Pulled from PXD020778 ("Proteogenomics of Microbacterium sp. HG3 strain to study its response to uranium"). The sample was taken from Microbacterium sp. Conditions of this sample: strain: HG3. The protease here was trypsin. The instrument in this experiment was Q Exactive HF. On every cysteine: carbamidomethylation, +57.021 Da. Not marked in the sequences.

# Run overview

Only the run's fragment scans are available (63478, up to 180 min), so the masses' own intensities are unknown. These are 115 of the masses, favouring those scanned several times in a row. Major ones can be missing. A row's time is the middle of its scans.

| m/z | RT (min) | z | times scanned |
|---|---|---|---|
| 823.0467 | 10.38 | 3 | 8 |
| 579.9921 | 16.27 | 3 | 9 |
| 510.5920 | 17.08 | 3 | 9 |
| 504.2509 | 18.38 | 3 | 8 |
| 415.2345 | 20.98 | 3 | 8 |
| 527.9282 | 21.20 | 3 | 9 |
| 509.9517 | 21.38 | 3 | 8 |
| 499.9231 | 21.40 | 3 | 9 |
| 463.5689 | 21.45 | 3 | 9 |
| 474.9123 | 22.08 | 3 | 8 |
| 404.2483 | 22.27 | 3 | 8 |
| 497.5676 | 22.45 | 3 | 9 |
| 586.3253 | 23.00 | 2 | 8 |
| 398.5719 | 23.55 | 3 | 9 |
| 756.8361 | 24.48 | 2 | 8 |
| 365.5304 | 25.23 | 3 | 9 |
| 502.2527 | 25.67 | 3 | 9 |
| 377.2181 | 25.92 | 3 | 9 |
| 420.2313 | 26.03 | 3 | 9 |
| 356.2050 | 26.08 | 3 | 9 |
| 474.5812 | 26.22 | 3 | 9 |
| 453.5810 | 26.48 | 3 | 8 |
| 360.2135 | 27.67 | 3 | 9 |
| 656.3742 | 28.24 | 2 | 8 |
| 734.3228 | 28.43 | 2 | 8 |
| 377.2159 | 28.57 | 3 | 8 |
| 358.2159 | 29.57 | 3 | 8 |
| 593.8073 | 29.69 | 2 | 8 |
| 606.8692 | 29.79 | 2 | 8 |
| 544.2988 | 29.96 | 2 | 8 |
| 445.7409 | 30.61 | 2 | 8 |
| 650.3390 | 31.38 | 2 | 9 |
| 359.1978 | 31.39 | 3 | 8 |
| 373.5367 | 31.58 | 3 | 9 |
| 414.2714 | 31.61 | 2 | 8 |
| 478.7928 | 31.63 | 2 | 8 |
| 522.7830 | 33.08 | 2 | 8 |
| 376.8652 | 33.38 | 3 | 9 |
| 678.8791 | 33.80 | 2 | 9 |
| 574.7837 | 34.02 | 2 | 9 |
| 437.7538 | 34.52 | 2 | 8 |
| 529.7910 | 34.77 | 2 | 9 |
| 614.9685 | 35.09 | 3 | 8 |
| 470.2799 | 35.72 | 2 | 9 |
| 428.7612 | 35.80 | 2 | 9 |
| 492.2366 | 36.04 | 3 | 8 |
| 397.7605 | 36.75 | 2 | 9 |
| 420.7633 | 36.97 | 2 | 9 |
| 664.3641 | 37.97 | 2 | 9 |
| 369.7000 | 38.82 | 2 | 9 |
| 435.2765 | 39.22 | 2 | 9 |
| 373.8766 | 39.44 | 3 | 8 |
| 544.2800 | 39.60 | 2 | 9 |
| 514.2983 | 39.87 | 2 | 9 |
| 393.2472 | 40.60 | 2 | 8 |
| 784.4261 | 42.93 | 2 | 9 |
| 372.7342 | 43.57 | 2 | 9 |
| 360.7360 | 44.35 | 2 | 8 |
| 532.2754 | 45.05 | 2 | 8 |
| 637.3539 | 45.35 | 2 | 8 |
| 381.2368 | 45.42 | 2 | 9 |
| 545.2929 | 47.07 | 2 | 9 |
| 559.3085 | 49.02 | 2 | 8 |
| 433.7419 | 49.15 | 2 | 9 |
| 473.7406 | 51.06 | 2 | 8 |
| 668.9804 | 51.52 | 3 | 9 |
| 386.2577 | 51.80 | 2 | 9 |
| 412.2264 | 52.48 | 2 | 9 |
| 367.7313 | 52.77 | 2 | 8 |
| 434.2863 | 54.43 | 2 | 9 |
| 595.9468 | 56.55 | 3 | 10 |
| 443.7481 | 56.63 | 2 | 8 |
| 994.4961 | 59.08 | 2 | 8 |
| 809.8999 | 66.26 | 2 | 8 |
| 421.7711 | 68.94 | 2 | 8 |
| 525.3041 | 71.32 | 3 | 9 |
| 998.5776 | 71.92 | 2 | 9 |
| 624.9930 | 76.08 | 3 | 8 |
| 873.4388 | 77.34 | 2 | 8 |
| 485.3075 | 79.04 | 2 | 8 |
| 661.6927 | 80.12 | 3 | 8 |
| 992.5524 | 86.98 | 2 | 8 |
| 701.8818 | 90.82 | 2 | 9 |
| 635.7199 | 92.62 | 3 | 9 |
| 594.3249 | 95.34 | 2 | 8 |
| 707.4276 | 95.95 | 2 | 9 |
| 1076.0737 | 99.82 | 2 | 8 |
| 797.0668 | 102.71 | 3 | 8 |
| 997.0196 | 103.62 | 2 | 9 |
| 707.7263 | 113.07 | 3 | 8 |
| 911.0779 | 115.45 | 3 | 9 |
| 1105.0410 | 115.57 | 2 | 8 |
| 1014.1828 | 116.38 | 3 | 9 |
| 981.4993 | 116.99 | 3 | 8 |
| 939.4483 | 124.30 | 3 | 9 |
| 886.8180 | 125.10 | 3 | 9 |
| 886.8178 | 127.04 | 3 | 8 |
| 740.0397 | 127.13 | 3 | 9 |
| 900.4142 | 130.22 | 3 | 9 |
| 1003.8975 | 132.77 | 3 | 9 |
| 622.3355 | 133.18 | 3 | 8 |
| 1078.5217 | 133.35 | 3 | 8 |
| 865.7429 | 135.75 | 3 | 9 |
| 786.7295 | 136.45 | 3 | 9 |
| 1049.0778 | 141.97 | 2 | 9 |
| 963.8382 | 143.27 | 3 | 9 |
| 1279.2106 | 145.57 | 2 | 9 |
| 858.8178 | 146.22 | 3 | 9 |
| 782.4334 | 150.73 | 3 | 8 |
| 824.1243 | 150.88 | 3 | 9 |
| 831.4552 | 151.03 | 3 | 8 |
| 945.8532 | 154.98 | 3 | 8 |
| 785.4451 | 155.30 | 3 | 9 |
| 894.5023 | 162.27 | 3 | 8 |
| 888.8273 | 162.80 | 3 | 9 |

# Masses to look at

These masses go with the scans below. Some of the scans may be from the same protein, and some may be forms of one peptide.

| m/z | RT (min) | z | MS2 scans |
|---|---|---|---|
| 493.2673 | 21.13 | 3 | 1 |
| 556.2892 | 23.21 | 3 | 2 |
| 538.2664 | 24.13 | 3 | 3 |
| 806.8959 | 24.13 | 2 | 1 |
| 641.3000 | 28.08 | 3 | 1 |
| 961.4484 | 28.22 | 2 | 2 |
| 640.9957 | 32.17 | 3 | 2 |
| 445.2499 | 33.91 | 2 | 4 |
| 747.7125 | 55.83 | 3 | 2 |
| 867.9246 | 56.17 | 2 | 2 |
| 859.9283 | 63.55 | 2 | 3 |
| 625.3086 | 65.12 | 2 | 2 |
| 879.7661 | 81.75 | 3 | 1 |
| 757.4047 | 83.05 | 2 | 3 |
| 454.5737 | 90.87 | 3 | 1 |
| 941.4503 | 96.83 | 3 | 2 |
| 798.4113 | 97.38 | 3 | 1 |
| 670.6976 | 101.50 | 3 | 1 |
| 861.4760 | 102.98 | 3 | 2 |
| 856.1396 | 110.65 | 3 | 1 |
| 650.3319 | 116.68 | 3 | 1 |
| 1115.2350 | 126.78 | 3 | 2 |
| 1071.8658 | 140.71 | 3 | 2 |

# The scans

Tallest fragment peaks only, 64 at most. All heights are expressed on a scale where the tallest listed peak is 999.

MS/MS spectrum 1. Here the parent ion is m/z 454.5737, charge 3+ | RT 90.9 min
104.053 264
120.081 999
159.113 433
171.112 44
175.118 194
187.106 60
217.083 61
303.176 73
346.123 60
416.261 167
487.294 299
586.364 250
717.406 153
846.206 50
Likeliest peptide: SVTDEIMVALQR
Match confidence: 0.99
From: 1-acyl-sn-glycerol-3-phosphate acyltransferase (NMQ05_07100, A0ACD4BAP8, Microbacterium maritypicum)
Peak identities:
  104.053 M immonium
  159.113 a2
  171.112 internal VA
  175.118 y1
  187.106 b2
  217.083 internal TD
  303.176 y2
  346.123 internal TDE
  416.261 y3
  487.294 y4
  586.364 y5
  717.406 y6

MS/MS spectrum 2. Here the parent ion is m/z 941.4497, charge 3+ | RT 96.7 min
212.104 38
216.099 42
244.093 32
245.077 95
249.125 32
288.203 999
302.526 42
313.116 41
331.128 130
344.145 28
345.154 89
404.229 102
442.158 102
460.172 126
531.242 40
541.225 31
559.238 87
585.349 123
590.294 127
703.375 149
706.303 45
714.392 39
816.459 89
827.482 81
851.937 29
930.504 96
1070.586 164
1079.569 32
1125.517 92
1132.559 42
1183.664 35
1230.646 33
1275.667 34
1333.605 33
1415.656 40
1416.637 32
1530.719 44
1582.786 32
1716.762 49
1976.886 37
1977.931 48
Likeliest peptide: SGADEVFLWDGTPGDSFNTGLRPDLR
Match confidence: 0.90
Peak identities:
  216.099 b3
  244.093 internal GAD
  245.077 internal DE
  288.203 y2
  313.116 b4-H2O
  331.128 b4
  344.145 internal DEV
  442.158 b5-H2O
  460.172 b5
  531.242 a6
  541.225 b6-H2O
  559.238 b6
  706.303 b7
  851.937 y16^2
  1132.559 y20^2
  1275.667 y11
Likely interfering peptide: YDDYNGPRPALAAGMNWNLLADASAR/3 at m/z 941.45, with y4 404.229, y6 590.294, y7 703.375, y8 816.459, y9 930.504

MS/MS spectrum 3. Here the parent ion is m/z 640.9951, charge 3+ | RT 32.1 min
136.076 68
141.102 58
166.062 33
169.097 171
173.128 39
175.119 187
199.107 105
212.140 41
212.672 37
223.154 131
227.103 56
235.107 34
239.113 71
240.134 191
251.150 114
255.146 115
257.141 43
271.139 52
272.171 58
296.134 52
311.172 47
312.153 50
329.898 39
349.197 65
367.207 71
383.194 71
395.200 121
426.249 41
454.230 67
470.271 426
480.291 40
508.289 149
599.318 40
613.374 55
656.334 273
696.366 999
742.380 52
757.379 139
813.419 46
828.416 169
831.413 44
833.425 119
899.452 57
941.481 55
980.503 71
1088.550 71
Likeliest peptide: VGTHLYAAQFHPEPTPR
Match confidence: 0.99
From: GMP synthase (F6W70_02550, A0AAD3ZZD3, Microbacterium maritypicum)
Peak identities:
  136.076 Y immonium
  175.119 y1
  199.107 internal PT
  223.154 internal HL-CO
  227.103 internal PE
  235.107 internal YA
  239.113 internal TH
  240.134 b3-H2O
  251.150 internal HL
  255.146 y2-NH3
  271.139 internal AAQ
  272.171 y2
  296.134 internal GTH
  367.207 a4
  395.200 b4
  470.271 y4
  480.291 a5
  508.289 b5
  599.318 y5
  696.366 y6
  742.380 b7
  813.419 b8
  833.425 y7
  941.481 b9
  980.503 y8
  1088.550 b10

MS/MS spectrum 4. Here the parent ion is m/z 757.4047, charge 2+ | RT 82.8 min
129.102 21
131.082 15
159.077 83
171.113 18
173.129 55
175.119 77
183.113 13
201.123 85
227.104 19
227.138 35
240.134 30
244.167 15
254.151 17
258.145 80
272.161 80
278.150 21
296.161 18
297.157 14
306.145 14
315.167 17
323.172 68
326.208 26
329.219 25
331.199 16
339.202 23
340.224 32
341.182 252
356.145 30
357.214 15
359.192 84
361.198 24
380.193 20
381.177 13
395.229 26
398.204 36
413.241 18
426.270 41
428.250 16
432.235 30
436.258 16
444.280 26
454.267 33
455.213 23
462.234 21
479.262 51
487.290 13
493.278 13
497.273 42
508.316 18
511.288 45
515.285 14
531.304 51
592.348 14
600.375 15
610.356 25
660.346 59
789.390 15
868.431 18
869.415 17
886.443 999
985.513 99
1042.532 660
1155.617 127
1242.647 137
Likeliest peptide: TGLSIGVPEEVAWR
Match confidence: 0.99
Peak identities:
  131.082 a2
  159.077 b2
  171.113 internal GL
  173.129 internal LS-CO
  175.119 y1
  183.113 internal LS-H2O
  201.123 internal LS
  227.104 internal PE
  240.134 internal GLS-H2O
  244.167 a3
  254.151 b3-H2O
  258.145 internal GLS
  272.161 b3
  331.199 a4
  341.182 b4-H2O
  356.145 internal PEE
  357.214 internal SIGV
  359.192 b4
  361.198 y2
  432.235 y3
  454.267 b5-H2O
  455.213 internal VPEE
  511.288 b6-H2O
  531.304 y4
  610.356 b7-H2O
  660.346 y5
  789.390 y6
  868.431 y7-H2O
  869.415 y7-NH3
  886.443 y7
  985.513 y8
  1042.532 y9
  1155.617 y10
  1242.647 y11

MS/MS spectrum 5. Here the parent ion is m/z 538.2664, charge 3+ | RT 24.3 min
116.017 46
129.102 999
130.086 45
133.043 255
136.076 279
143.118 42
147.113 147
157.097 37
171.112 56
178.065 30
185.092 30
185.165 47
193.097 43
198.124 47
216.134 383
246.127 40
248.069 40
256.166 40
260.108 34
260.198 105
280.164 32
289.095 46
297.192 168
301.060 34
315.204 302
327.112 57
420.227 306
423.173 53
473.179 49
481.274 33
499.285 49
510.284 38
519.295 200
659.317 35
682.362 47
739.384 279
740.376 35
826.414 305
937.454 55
Likeliest peptide: SKVPSCQSGYVCLK
Match confidence: 0.99
Peak identities:
  129.102 y1-H2O
  130.086 y1-NH3
  133.043 C(cam) immonium
  136.076 Y immonium
  147.113 y1
  157.097 internal PS-CO
  185.092 internal PS
  198.124 b2-H2O
  216.134 b2
  248.069 internal SC
  260.108 internal VC
  260.198 y2
  289.095 internal CQ
  297.192 b3-H2O
  315.204 b3
  420.227 y3
  423.173 internal YVC
  473.179 internal PSCQ
  481.274 b5-H2O
  499.285 b5
  519.295 y4
  659.317 b6
  682.362 y5
  739.384 y6
  826.414 y7
  937.454 y8-NH3

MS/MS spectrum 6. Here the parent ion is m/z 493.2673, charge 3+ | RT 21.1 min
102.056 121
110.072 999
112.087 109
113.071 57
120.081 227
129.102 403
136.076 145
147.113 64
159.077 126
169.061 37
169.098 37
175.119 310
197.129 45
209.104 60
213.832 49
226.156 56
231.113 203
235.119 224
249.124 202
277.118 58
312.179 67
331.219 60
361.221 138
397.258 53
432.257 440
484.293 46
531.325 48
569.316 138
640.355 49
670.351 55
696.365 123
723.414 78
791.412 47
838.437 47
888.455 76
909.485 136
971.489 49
Likeliest peptide: ADVRDLPAAHAVSR
Match confidence: 0.90
Peak identities:
  110.072 H immonium
  112.087 R-NH3 immonium
  159.077 a2
  169.061 b2-H2O
  169.098 internal PA
  175.119 y1
  209.104 internal AH
  361.221 y3
  432.257 y4
  569.316 y5
  640.355 y6
  670.351 b6
  791.412 y8-NH3
  838.437 b8
  909.485 b9

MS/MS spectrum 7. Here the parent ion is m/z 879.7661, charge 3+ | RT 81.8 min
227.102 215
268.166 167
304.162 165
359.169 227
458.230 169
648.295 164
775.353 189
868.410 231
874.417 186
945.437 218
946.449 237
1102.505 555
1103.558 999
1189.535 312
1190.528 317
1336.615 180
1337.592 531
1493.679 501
Likeliest peptide: M(ox)RGEVDAVAVVGVFSPIDESQEER picked at isotope +2
Match confidence: 0.90
Peak identities:
  304.162 y2
  648.295 y5
  775.353 b7
  874.417 b8
  945.437 b9
  946.449 b9 M+1
  1102.505 y9
  1189.535 y10
  1336.615 y11

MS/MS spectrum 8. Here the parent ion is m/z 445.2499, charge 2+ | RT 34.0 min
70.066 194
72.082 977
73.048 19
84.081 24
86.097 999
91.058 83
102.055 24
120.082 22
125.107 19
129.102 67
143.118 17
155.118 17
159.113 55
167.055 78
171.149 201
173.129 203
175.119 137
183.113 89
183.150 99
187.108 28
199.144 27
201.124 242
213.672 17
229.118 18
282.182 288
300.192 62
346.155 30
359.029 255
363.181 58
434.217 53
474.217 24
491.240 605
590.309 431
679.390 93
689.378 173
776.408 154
Likeliest peptide: LSVVGAGMR
Match confidence: 0.99
From: Aspartate kinase (NMQ05_13965, A0ACD4B3Z8, Microbacterium maritypicum)
Peak identities:
  72.082 V immonium
  86.097 L/I immonium
  159.113 internal SV-CO
  171.149 internal VV-CO
  173.129 a2
  175.119 y1
  183.113 b2-H2O
  187.108 internal SV
  199.144 internal VV
  201.124 b2
  282.182 b3-H2O
  300.192 b3
  346.155 y3-NH3
  363.181 y3
  434.217 y4
  474.217 y5-NH3
  491.240 y5
  590.309 y6
  689.378 y7
  776.408 y8

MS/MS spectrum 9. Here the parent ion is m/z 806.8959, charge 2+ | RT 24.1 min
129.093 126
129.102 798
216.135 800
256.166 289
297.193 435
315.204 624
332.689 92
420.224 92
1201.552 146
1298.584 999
The same neutral mass as scan 5, in a different charge state and at about the same time. The peaks in common include that scan's b2, b3 and y3.
Likeliest peptide: SKVPSCQSGYVCLK
Match confidence: 0.90
Peak identities:
  129.102 y1-H2O
  216.135 b2
  297.193 b3-H2O
  315.204 b3
  420.224 y3
  1201.552 y10
  1298.584 y11

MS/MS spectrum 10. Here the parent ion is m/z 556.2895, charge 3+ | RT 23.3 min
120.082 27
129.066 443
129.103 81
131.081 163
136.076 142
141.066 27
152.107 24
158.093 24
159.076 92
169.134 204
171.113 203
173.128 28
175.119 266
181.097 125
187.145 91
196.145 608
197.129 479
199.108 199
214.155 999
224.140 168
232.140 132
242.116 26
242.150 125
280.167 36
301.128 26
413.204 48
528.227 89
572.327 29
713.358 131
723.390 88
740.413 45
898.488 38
Likeliest peptide: QIPTVDDSAPAPGSRR
Match confidence: 0.90
Peak identities:
  158.093 y1-NH3
  175.119 y1
  214.155 a2
  224.140 b2-H2O
  242.116 internal PGS
  242.150 b2
  413.204 internal PTVD
  528.227 internal PTVDD
  572.327 y5
  713.358 y14^2
  723.390 y7-NH3
  740.413 y7
  898.488 y9

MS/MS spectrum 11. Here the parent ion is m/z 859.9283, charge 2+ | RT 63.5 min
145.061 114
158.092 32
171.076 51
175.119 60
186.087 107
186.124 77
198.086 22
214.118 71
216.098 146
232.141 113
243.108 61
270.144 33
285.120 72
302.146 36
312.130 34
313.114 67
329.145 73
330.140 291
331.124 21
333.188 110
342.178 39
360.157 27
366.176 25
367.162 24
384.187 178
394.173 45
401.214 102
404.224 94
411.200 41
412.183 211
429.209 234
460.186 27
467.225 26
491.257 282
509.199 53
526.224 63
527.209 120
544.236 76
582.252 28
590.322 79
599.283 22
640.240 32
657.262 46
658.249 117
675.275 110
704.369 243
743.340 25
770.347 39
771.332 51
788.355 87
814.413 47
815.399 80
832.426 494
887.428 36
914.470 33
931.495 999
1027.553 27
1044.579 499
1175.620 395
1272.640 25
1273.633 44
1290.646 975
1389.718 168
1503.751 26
Likeliest peptide: SGANVDMIVQNVSATGR
Match confidence: 0.99
From: Aspartate kinase (NMQ05_13965, A0ACD4B3Z8, Microbacterium maritypicum)
Peak identities:
  145.061 b2
  158.092 y1-NH3
  175.119 y1
  186.087 internal AN
  186.124 internal NV-CO
  198.086 b3-H2O
  214.118 internal NV
  216.098 b3
  232.141 y2
  243.108 internal QN
  302.146 a4
  312.130 b4-H2O
  313.114 b4-NH3
  329.145 internal NVD
  330.140 b4
  333.188 y3
  342.178 internal VQN
  360.157 internal DMI
  401.214 a5
  404.224 y4
  411.200 b5-H2O
  412.183 b5-NH3
  429.209 b5
  460.186 internal NVDM
  491.257 y5
  526.224 b6-H2O
  527.209 b6-NH3
  544.236 b6
  590.322 y6
  657.262 b7-H2O
  658.249 b7-NH3
  675.275 b7
  704.369 y7
  770.347 b8-H2O
  771.332 b8-NH3
  788.355 b8
  814.413 y8-H2O
  815.399 y8-NH3
  832.426 y8
  887.428 b9
  914.470 y9-NH3
  931.495 y9
  1027.553 y10-NH3
  1044.579 y10
  1175.620 y11
  1272.640 y12-H2O
  1290.646 y12
  1389.718 y13
  1503.751 y14

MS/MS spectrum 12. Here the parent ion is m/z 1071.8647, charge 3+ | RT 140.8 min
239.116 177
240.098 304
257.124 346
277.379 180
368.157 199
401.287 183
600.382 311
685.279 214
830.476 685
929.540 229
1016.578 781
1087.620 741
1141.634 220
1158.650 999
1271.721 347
Likeliest peptide: TTGYFDPDEFDAVQQQVLAASVTEGAALLR picked at isotope +1
Match confidence: 0.85
From: GMP synthase (F6W70_02550, A0AAD3ZZD3, Microbacterium maritypicum)
Peak identities:
  257.124 internal QQ
  401.287 y3
  600.382 y6
  685.279 b6
  830.476 y8
  929.540 y9
  1016.578 y10
  1087.620 y11
  1141.634 y12-NH3
  1158.650 y12
  1271.721 y13

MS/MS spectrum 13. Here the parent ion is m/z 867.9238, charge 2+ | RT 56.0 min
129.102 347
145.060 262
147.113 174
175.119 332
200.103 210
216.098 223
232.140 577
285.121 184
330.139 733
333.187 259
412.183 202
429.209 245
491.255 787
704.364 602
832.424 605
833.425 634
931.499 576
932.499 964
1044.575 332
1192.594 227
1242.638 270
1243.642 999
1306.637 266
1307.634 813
Relative to scan 11, the neutral mass is about 15.99 Da heavier. The peaks in common include scan 11's y1, y2, y3, y5, y7, y8, y9 and y10. Shifted by that mass: scan 11's y12 to 1306.637.
Likeliest peptide: SGANVDM(ox)IVQNVSATGR
Match confidence: 0.99
From: Aspartate kinase (NMQ05_13965, A0ACD4B3Z8, Microbacterium maritypicum)
Peak identities:
  145.060 b2
  175.119 y1
  216.098 b3
  232.140 y2
  330.139 b4
  333.187 y3
  412.183 b5-NH3
  429.209 b5
  491.255 y5
  704.364 y7
  832.424 y8
  833.425 y8 M+1
  931.499 y9
  1044.575 y10
  1242.638 y12-CH4SO
  1306.637 y12

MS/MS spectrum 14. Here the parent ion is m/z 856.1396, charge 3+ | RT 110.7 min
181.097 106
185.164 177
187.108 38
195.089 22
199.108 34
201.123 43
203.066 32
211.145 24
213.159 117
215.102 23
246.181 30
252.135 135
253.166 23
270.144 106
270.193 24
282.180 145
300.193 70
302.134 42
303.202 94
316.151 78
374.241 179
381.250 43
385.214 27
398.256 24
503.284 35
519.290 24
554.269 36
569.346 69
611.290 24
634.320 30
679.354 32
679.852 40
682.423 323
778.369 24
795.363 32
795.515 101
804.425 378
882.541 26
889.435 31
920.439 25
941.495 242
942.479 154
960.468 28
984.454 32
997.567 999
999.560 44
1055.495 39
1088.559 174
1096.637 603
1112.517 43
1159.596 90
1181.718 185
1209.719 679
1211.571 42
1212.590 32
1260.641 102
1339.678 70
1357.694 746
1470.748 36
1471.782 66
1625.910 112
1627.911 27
Likeliest peptide: IRDLALLSDVLPTAFHGLMEAGVK
Match confidence: 0.99
Peak identities:
  181.097 internal PT-H2O
  185.164 internal VL-CO
  187.108 internal DV-CO
  195.089 internal HG
  199.108 internal PT
  201.123 internal LS
  203.066 internal SD
  211.145 internal LP
  213.159 internal VL
  215.102 internal DV
  246.181 y2
  252.135 internal PTA-H2O
  253.166 b2-NH3
  270.144 internal PTA
  270.193 b2
  302.134 internal SDV
  303.202 y3
  316.151 internal LSD
  374.241 y4
  385.214 b3
  398.256 b7^2
  503.284 y5
  554.269 internal PTAFH
  569.346 b5
  611.290 internal PTAFHG
  634.320 y6
  679.354 y13^2
  679.852 y13^2 M+1
  682.423 b6
  795.515 b7
  804.425 y8
  882.541 b8
  941.495 y9
  997.567 b9
  1088.559 y10
  1096.637 b10
  1159.596 y11
  1209.719 b11
  1260.641 y12
  1339.678 y13-H2O
  1357.694 y13
  1625.910 b15

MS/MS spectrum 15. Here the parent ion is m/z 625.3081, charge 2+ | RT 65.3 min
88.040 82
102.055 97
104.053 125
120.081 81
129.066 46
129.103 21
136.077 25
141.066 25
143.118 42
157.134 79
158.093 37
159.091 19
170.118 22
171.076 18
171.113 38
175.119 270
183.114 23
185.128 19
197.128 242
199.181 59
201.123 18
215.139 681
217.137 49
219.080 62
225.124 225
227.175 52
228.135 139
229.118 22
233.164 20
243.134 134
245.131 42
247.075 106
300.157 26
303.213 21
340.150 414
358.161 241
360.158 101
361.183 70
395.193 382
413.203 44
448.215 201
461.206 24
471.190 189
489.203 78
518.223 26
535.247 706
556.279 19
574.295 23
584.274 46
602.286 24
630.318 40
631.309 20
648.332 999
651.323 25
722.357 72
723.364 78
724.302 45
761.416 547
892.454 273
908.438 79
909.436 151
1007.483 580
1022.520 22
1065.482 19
Likeliest peptide: ELDMLLSSGER
Match confidence: 0.99
From: Aspartate kinase (NMQ05_13965, A0ACD4B3Z8, Microbacterium maritypicum)
Peak identities:
  88.040 D immonium
  102.055 a1
  104.053 M immonium
  158.093 y1-NH3
  175.119 y1
  183.114 internal LS-H2O
  199.181 internal LL-CO
  201.123 internal LS
  215.139 a2
  217.137 internal ML-CO
  219.080 internal DM-CO
  225.124 b2-H2O
  227.175 internal LL
  229.118 internal LD
  243.134 b2
  245.131 internal ML
  247.075 internal DM
  340.150 b3-H2O
  358.161 b3
  360.158 internal LDM
  361.183 y3
  448.215 y4
  461.206 a4
  471.190 b4-H2O
  489.203 b4
  518.223 y5-NH3
  535.247 y5
  584.274 b5-H2O
  602.286 b5
  630.318 y6-H2O
  631.309 y6-NH3
  648.332 y6
  761.416 y7
  892.454 y8
  1007.483 y9

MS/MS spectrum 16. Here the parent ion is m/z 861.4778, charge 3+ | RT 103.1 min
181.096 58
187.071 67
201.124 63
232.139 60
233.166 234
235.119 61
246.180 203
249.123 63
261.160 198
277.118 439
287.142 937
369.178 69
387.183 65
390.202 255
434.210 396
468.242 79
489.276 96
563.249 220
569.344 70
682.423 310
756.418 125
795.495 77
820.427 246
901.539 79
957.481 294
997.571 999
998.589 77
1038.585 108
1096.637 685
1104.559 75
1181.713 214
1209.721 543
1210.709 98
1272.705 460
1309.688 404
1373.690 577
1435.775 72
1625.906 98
Compared with scan 14, this peptide measures about 16.01 Da heavier. Recurring here: scan 14's b5, b6, b9, b10, b11, b15 and y2. Moved by the same mass: that scan's y8 to 820.427, y10 to 1104.559, y13 to 1373.690.
Likeliest peptide: IRDLALLSDVLPTAFHGLM(ox)EAGVK
Match confidence: 0.90
Peak identities:
  201.124 internal LS
  246.180 y2
  569.344 b5
  682.423 b6
  795.495 b7
  820.427 y8
  957.481 y9
  997.571 b9
  1096.637 b10
  1104.559 y10
  1209.721 b11
  1309.688 y13-CH4SO
  1373.690 y13
  1625.906 b15

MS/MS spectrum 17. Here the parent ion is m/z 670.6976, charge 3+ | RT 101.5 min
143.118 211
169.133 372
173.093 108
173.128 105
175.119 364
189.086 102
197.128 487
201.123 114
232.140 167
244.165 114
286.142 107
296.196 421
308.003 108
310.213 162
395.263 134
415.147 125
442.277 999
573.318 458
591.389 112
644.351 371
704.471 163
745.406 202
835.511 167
Likeliest peptide: VPVVPVIMVDTDTAMPIGR
Match confidence: 0.99
From: 1-acyl-sn-glycerol-3-phosphate acyltransferase (NMQ05_07100, A0ACD4BAP8, Microbacterium maritypicum)
Peak identities:
  169.133 a2
  173.093 internal TA
  175.119 y1
  197.128 b2
  232.140 y2
  296.196 b3
  310.213 internal PVI
  395.263 b4
  442.277 y4
  573.318 y5
  591.389 b6
  644.351 y6
  704.471 b7
  745.406 y7
  835.511 b8

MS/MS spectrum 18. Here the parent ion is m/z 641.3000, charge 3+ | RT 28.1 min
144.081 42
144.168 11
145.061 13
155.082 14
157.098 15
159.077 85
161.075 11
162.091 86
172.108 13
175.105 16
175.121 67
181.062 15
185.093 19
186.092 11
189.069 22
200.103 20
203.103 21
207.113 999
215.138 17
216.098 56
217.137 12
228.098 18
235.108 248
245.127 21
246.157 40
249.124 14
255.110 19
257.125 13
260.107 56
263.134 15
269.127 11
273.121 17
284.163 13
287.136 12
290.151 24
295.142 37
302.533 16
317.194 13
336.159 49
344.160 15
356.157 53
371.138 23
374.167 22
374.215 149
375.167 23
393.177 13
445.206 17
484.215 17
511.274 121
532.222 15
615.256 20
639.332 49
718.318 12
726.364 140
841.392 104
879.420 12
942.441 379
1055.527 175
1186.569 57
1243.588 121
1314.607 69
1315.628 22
Likeliest peptide: SFTGSQAGMITDSQHGAAR
Match confidence: 0.99
From: Aspartate kinase (NMQ05_13965, A0ACD4B3Z8, Microbacterium maritypicum)
Peak identities:
  145.061 internal GS
  159.077 internal TG
  161.075 internal GM-CO
  172.108 internal QA-CO
  175.121 y1
  189.069 internal GM
  200.103 internal QA
  207.113 a2
  215.138 internal IT
  216.098 internal SQ
  235.108 b2
  246.157 y2
  249.124 internal FT
  255.110 internal GSQ-H2O
  257.125 internal QAG
  260.107 internal AGM
  269.127 internal SQA-H2O
  273.121 internal GSQ
  287.136 internal SQA
  317.194 y3
  336.159 b3
  344.160 internal GSQA
  374.167 internal TGSQ
  374.215 y4
  375.167 b4-H2O
  393.177 b4
  511.274 y5
  639.332 y6
  718.318 b8-H2O
  726.364 y7
  841.392 y8
  942.441 y9
  1055.527 y10
  1186.569 y11
  1243.588 y12

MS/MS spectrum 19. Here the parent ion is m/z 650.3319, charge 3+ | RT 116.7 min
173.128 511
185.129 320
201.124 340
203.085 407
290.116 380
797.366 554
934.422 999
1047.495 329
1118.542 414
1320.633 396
Likeliest peptide: ISMALLAMAIHSMGFEAR
Match confidence: 0.90
From: Aspartate kinase (NMQ05_13965, A0ACD4B3Z8, Microbacterium maritypicum)
Peak identities:
  173.128 a2
  185.129 internal AL
  201.124 b2
  203.085 internal MA
  290.116 internal SMA
  797.366 y7
  934.422 y8
  1047.495 y9
  1118.542 y10
  1320.633 y12

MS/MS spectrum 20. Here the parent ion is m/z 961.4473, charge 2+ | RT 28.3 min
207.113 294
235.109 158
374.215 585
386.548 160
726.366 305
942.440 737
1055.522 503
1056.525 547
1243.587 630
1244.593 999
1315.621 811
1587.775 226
The same neutral mass as scan 18, at another charge and at about the same time. The peaks in common include scan 18's b2, y4, y7, y9, y10 and y12.
Likeliest peptide: SFTGSQAGMITDSQHGAAR
Match confidence: 0.90
From: Aspartate kinase (NMQ05_13965, A0ACD4B3Z8, Microbacterium maritypicum)
Peak identities:
  207.113 a2
  235.109 b2
  374.215 y4
  726.366 y7
  942.440 y9
  1055.522 y10
  1056.525 y10 M+1
  1243.587 y12

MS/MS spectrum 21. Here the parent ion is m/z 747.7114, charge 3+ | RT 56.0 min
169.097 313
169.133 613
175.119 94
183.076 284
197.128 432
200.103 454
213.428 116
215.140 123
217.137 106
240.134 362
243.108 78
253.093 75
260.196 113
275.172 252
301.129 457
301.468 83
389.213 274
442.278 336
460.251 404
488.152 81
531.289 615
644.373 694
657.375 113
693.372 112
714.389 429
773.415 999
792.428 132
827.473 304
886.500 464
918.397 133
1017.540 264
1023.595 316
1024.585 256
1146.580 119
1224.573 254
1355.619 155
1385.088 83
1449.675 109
Likeliest peptide: AQKLDHVSSEEMLELAANGAK
Match confidence: 0.99
From: Aspartate kinase (NMQ05_13965, A0ACD4B3Z8, Microbacterium maritypicum)
Peak identities:
  183.076 b2-NH3
  200.103 b2
  243.108 internal ANG
  253.093 internal DH
  275.172 y3
  389.213 y4
  460.251 y5
  531.289 y6
  644.373 y7
  693.372 b6
  773.415 y8
  792.428 b7
  886.500 y9
  1017.540 y10
  1146.580 y11
  1224.573 b11
  1355.619 b12
  1449.675 y14

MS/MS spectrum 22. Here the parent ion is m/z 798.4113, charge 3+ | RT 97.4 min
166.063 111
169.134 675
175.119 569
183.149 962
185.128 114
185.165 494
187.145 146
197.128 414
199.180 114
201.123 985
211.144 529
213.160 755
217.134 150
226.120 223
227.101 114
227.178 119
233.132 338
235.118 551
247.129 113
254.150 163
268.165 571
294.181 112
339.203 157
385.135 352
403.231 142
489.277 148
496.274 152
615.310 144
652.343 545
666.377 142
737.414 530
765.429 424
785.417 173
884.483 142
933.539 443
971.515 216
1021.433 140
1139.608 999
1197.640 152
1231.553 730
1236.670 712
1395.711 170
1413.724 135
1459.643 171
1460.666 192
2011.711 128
Likeliest peptide: DLPLYNRDDELDPVAAVTTFK picked at isotope +1
Match confidence: 0.90
Peak identities:
  201.123 a2
  268.165 internal PVA
  294.181 y2
  339.203 internal PVAA
  496.274 y4
  666.377 y6
  737.414 y7
  933.539 y9
  1231.553 b10
  1459.643 b12

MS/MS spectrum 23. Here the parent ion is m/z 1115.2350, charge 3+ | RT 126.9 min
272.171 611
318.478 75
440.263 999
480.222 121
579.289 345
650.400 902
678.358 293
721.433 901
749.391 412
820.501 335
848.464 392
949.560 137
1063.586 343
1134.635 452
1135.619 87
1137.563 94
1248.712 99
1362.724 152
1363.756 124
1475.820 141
Likeliest peptide: AGHDVVVAVSAMGDTTDELLDLANEVAPIPAPR
Match confidence: 0.99
From: Aspartate kinase (NMQ05_13965, A0ACD4B3Z8, Microbacterium maritypicum)
Peak identities:
  272.171 y2
  440.263 y4
  480.222 b5
  579.289 b6
  650.400 y6
  678.358 b7
  721.433 y7
  749.391 b8
  820.501 y8
  848.464 b9
  949.560 y9
  1063.586 y10
  1134.635 y11
  1137.563 b12
  1362.724 y13
  1475.820 y14

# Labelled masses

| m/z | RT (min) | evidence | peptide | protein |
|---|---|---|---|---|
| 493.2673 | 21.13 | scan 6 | ADVRDLPAAHAVSR | - |
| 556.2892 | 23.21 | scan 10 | QIPTVDDSAPAPGSRR | - |
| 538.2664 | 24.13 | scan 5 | SKVPSCQSGYVCLK | - |
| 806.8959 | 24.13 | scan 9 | SKVPSCQSGYVCLK | - |
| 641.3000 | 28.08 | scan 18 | SFTGSQAGMITDSQHGAAR | Aspartate kinase (A0ACD4B3Z8) |
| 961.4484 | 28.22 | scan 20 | SFTGSQAGMITDSQHGAAR | Aspartate kinase (A0ACD4B3Z8) |
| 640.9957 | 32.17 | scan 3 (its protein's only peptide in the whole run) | VGTHLYAAQFHPEPTPR | GMP synthase (A0AAD3ZZD3) (rests on one peptide) |
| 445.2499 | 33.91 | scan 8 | LSVVGAGMR | Aspartate kinase (A0ACD4B3Z8) |
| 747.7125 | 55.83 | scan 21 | AQKLDHVSSEEMLELAANGAK | Aspartate kinase (A0ACD4B3Z8) |
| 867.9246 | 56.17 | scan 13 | SGANVDM(ox)IVQNVSATGR | Aspartate kinase (A0ACD4B3Z8) |
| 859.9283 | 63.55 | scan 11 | SGANVDMIVQNVSATGR | Aspartate kinase (A0ACD4B3Z8) |
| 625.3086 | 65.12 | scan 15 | ELDMLLSSGER | Aspartate kinase (A0ACD4B3Z8) |
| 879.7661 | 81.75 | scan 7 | M(ox)RGEVDAVAVVGVFSPIDESQEER picked at isotope +2 | - |
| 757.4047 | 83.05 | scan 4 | TGLSIGVPEEVAWR | - |
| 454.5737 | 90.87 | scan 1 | SVTDEIMVALQR | 1-acyl-sn-glycerol-3-phosphate acyltransferase (A0ACD4BAP8) |
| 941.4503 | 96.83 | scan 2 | SGADEVFLWDGTPGDSFNTGLRPDLR | - |
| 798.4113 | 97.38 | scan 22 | DLPLYNRDDELDPVAAVTTFK picked at isotope +1 | - |
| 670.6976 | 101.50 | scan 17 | VPVVPVIMVDTDTAMPIGR | 1-acyl-sn-glycerol-3-phosphate acyltransferase (A0ACD4BAP8) |
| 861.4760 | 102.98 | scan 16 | IRDLALLSDVLPTAFHGLM(ox)EAGVK | - |
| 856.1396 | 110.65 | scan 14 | IRDLALLSDVLPTAFHGLMEAGVK | - |
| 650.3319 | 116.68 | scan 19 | ISMALLAMAIHSMGFEAR | Aspartate kinase (A0ACD4B3Z8) |
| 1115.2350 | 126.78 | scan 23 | AGHDVVVAVSAMGDTTDELLDLANEVAPIPAPR | Aspartate kinase (A0ACD4B3Z8) |
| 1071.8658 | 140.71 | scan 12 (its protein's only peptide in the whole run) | TTGYFDPDEFDAVQQQVLAASVTEGAALLR picked at isotope +1 | GMP synthase (A0AAD3ZZD3) (rests on one peptide) |

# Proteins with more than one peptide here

- Scans 1 and 17: 2 peptides of 1-acyl-sn-glycerol-3-phosphate acyltransferase (NMQ05_07100, A0ACD4BAP8, Microbacterium maritypicum). These scans cover residues 144-162 and 195-206 of its 229 residues.
- Scans 3 and 12: 2 peptides of GMP synthase (F6W70_02550, A0AAD3ZZD3, Microbacterium maritypicum). These scans cover residues 175-191 and 202-231 of its 238 residues.
- Scans 8, 11, 13, 15, 18, 19, 20, 21 and 23: 7 peptides of Aspartate kinase (NMQ05_13965, A0ACD4B3Z8, Microbacterium maritypicum). These scans cover residues 32-112, 190-210, 296-312 and 352-360 of its 426 residues.